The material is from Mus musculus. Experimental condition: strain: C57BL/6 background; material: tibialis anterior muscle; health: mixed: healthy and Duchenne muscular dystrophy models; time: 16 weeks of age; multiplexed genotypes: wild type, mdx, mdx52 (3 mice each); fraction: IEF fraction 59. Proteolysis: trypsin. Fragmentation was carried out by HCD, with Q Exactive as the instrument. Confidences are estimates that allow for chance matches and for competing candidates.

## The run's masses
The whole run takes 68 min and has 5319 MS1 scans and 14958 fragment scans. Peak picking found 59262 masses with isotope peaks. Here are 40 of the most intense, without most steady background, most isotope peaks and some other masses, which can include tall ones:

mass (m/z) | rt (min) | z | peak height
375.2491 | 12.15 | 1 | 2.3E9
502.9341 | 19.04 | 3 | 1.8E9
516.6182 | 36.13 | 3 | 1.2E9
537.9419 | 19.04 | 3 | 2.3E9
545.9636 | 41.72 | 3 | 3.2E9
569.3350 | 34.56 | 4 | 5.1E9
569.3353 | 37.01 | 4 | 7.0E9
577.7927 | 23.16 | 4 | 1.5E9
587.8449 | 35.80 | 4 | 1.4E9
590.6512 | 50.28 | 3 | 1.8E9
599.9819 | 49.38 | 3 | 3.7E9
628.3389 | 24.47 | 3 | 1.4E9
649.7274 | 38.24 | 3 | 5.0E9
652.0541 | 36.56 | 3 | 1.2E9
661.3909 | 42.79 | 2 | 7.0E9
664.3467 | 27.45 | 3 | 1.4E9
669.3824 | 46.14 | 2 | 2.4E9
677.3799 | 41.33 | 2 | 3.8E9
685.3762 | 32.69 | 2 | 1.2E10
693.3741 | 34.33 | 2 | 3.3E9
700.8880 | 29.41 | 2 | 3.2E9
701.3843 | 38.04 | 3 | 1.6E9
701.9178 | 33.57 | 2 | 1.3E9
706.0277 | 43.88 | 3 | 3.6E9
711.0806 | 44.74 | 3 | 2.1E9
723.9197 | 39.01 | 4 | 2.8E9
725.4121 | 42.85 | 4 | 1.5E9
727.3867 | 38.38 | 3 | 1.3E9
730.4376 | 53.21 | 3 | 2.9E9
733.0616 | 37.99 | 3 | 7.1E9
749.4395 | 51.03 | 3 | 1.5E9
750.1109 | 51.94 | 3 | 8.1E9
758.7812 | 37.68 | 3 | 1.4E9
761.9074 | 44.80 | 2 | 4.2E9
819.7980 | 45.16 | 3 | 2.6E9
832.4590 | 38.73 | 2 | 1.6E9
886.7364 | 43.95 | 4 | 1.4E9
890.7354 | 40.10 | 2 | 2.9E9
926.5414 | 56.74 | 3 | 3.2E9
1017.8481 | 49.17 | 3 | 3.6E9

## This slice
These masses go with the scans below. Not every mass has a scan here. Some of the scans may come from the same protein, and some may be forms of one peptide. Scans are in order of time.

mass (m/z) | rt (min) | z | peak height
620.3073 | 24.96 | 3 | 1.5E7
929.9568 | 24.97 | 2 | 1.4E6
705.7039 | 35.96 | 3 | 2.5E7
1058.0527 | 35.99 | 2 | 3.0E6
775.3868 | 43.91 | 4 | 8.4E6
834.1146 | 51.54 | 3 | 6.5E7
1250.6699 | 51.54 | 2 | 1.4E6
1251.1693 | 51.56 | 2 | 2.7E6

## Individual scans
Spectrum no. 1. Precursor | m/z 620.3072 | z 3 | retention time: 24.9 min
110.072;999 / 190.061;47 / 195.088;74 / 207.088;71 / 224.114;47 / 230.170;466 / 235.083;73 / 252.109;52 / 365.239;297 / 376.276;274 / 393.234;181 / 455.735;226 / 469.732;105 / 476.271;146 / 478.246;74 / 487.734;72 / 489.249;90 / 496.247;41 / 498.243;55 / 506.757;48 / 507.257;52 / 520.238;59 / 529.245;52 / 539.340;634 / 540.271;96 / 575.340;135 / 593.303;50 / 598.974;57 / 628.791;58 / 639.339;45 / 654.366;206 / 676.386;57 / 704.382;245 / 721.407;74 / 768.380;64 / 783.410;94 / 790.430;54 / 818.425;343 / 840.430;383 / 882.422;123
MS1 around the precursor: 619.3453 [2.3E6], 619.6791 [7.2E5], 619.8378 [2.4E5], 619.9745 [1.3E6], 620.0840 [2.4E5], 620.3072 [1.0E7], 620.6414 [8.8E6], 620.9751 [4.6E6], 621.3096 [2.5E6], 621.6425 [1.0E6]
What each peak is:
m/z 376.276: y1
m/z 539.340: y2
m/z 654.366: y3
m/z 783.410: y4
m/z 840.430: y5
m/z 489.249: y6^2+
m/z 393.234: b1
m/z 540.271: b2
m/z 639.339: b3
m/z 768.380: b4
m/z 882.422: b5
m/z 476.271: b2-CH4SO
m/z 575.340: b3-CH4SO
m/z 704.382: b4-CH4SO
m/z 818.425: b5-CH4SO
m/z 365.239: a1
m/z 598.974: precursor-CH4SO^3+
m/z 195.088: internal HG
m/z 224.114: internal NH-CO
m/z 252.109: internal NH
m/z 110.072: imm(H)
m/z 230.170: intact tag
Assignment: (+229.16)-YM(+15.99)VENHGEDYK(+229.16) (confidence 99%)

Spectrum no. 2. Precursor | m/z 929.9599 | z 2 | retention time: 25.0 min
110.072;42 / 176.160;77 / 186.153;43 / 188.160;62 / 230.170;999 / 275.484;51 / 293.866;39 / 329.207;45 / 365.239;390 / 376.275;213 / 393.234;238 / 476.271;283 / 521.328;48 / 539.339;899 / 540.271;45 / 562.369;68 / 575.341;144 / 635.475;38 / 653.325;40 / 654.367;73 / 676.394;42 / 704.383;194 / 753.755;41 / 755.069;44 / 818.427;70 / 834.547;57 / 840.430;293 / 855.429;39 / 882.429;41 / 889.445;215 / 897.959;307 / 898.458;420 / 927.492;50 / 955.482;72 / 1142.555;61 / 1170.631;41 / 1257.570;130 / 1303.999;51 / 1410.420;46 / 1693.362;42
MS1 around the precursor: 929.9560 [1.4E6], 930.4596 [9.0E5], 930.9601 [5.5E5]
Same neutral mass as scan 1, at another charge and at about the same time. Shared peaks include that scan's b1, b2, b5, y1, y2, y3 and y5.
What each peak is:
m/z 376.275: y1
m/z 539.339: y2
m/z 654.367: y3
m/z 840.430: y5
m/z 393.234: b1
m/z 540.271: b2
m/z 882.429: b5
m/z 521.328: y2-H2O
m/z 476.271: b2-CH4SO
m/z 575.341: b3-CH4SO
m/z 704.383: b4-CH4SO
m/z 818.427: b5-CH4SO
m/z 955.482: b6-CH4SO
m/z 365.239: a1
m/z 897.959: precursor-CH4SO^2+
m/z 110.072: imm(H)
m/z 230.170: intact tag
m/z 898.458: precursor-CH4SO^2+ M+1
Assignment: (+229.16)-YM(+15.99)VENHGEDYK(+229.16) (confidence 99%)

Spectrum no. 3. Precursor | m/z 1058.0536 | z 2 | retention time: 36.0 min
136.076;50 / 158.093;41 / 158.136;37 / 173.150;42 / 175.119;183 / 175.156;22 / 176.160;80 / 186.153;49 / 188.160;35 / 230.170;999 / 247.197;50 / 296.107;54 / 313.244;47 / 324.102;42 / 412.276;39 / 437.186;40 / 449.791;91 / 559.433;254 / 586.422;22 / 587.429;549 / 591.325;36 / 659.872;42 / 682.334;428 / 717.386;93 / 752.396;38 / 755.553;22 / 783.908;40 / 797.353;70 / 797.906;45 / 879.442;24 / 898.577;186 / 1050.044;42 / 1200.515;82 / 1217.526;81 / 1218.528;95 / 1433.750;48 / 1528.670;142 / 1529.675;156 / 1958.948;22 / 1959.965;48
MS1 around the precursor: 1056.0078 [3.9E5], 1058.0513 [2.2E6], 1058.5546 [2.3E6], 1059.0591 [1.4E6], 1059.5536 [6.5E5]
What each peak is:
m/z 175.119: y1
m/z 682.334: y5
m/z 797.353: y6
m/z 1217.526: y9
m/z 1528.670: y12
m/z 587.429: b1
m/z 898.577: b4
m/z 659.872: b7^2+
m/z 717.386: b8^2+
m/z 158.093: y1-NH3
m/z 559.433: a1
m/z 755.553: a3
m/z 296.107: internal C(+57.02)Y-CO
m/z 324.102: internal C(+57.02)Y
m/z 437.186: internal C(+57.02)YL
m/z 136.076: imm(Y)
m/z 230.170: intact tag
m/z 1218.528: y9 M+1
m/z 1529.675: y12 M+1
Assignment: (+229.16)-K(+229.16)PVDQYEDC(+57.02)YLAR (confidence 90%)

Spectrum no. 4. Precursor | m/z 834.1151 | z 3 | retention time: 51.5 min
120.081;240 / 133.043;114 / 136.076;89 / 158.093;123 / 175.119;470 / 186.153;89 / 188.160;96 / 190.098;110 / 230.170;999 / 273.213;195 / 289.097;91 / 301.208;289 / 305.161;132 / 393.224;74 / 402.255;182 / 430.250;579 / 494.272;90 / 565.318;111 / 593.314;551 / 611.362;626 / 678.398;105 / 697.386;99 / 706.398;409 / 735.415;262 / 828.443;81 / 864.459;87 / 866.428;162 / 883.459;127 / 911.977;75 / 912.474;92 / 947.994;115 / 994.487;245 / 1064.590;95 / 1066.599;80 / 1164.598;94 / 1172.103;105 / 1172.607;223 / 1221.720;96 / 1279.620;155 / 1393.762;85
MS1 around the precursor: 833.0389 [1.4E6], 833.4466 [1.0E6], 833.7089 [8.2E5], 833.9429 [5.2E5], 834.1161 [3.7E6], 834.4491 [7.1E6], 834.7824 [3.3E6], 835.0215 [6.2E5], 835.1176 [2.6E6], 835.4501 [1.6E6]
What each peak is:
m/z 175.119: y1
m/z 393.224: y3
m/z 494.272: y4
m/z 678.398: y6
m/z 735.415: y7
m/z 864.459: y8
m/z 1221.720: y9
m/z 611.362: y9^2+
m/z 1393.762: y11
m/z 697.386: y11^2+
m/z 301.208: b1
m/z 430.250: b2
m/z 593.314: b3
m/z 706.398: b4
m/z 866.428: b5
m/z 994.487: b6
m/z 1164.598: b8
m/z 1279.620: b9
m/z 883.459: b11^2+
m/z 911.977: b12^2+
m/z 158.093: y1-NH3
m/z 305.161: y2-NH3
m/z 273.213: a1
m/z 402.255: a2
m/z 565.318: a3
m/z 828.443: precursor-NH3^3+
m/z 289.097: internal C(+57.02)Q
m/z 120.081: imm(F)
m/z 133.043: imm(C(cam))
m/z 136.076: imm(Y)
m/z 230.170: intact tag
m/z 912.474: b12^2+ M+1
Assignment: (+229.16)-AEYLC(+57.02)QIGDK(+229.16)EGALTAFR (confidence 99%)

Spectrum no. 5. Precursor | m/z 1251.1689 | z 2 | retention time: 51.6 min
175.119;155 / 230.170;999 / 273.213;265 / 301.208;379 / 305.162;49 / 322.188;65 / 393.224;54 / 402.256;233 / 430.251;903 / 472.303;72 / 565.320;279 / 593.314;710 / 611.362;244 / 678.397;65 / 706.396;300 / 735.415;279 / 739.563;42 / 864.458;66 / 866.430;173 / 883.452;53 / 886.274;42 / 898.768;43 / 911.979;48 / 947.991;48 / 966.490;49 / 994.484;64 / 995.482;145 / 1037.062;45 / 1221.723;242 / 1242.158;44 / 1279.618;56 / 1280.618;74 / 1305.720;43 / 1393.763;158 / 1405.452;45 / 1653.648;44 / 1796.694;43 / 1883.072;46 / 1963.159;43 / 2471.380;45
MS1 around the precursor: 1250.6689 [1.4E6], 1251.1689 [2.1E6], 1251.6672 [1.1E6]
What each peak is:
m/z 175.119: y1
m/z 322.188: y2
m/z 393.224: y3
m/z 678.397: y6
m/z 735.415: y7
m/z 864.458: y8
m/z 1221.723: y9
m/z 611.362: y9^2+
m/z 1393.763: y11
m/z 301.208: b1
m/z 430.251: b2
m/z 593.314: b3
m/z 706.396: b4
m/z 866.430: b5
m/z 994.484: b6
m/z 1279.618: b9
m/z 911.979: b12^2+
m/z 305.162: y2-NH3
m/z 273.213: a1
m/z 402.256: a2
m/z 565.320: a3
m/z 966.490: a6
m/z 1242.158: precursor-NH3^2+
m/z 230.170: intact tag
m/z 995.482: b6 M+1
m/z 1280.618: b9 M+1
Assignment: (+229.16)-AEYLC(+57.02)QIGDK(+229.16)EGALTAFR at M+1 (confidence 99%)

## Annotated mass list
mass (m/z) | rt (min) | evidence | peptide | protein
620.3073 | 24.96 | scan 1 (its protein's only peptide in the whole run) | (+229.16)-YM(+15.99)VENHGEDYK(+229.16) | Nop16 (rests on one peptide)
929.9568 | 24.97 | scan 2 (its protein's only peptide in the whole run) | (+229.16)-YM(+15.99)VENHGEDYK(+229.16) | Nop16 (rests on one peptide)
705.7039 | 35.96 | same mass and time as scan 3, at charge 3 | (+229.16)-K(+229.16)PVDQYEDC(+57.02)YLAR | Tf
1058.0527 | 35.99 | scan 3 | (+229.16)-K(+229.16)PVDQYEDC(+57.02)YLAR | Tf
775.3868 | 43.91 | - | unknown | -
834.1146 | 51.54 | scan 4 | (+229.16)-AEYLC(+57.02)QIGDK(+229.16)EGALTAFR | Psmd6
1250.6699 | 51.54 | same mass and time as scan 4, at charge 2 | (+229.16)-AEYLC(+57.02)QIGDK(+229.16)EGALTAFR | Psmd6
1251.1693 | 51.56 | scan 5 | (+229.16)-AEYLC(+57.02)QIGDK(+229.16)EGALTAFR at M+1 | Psmd6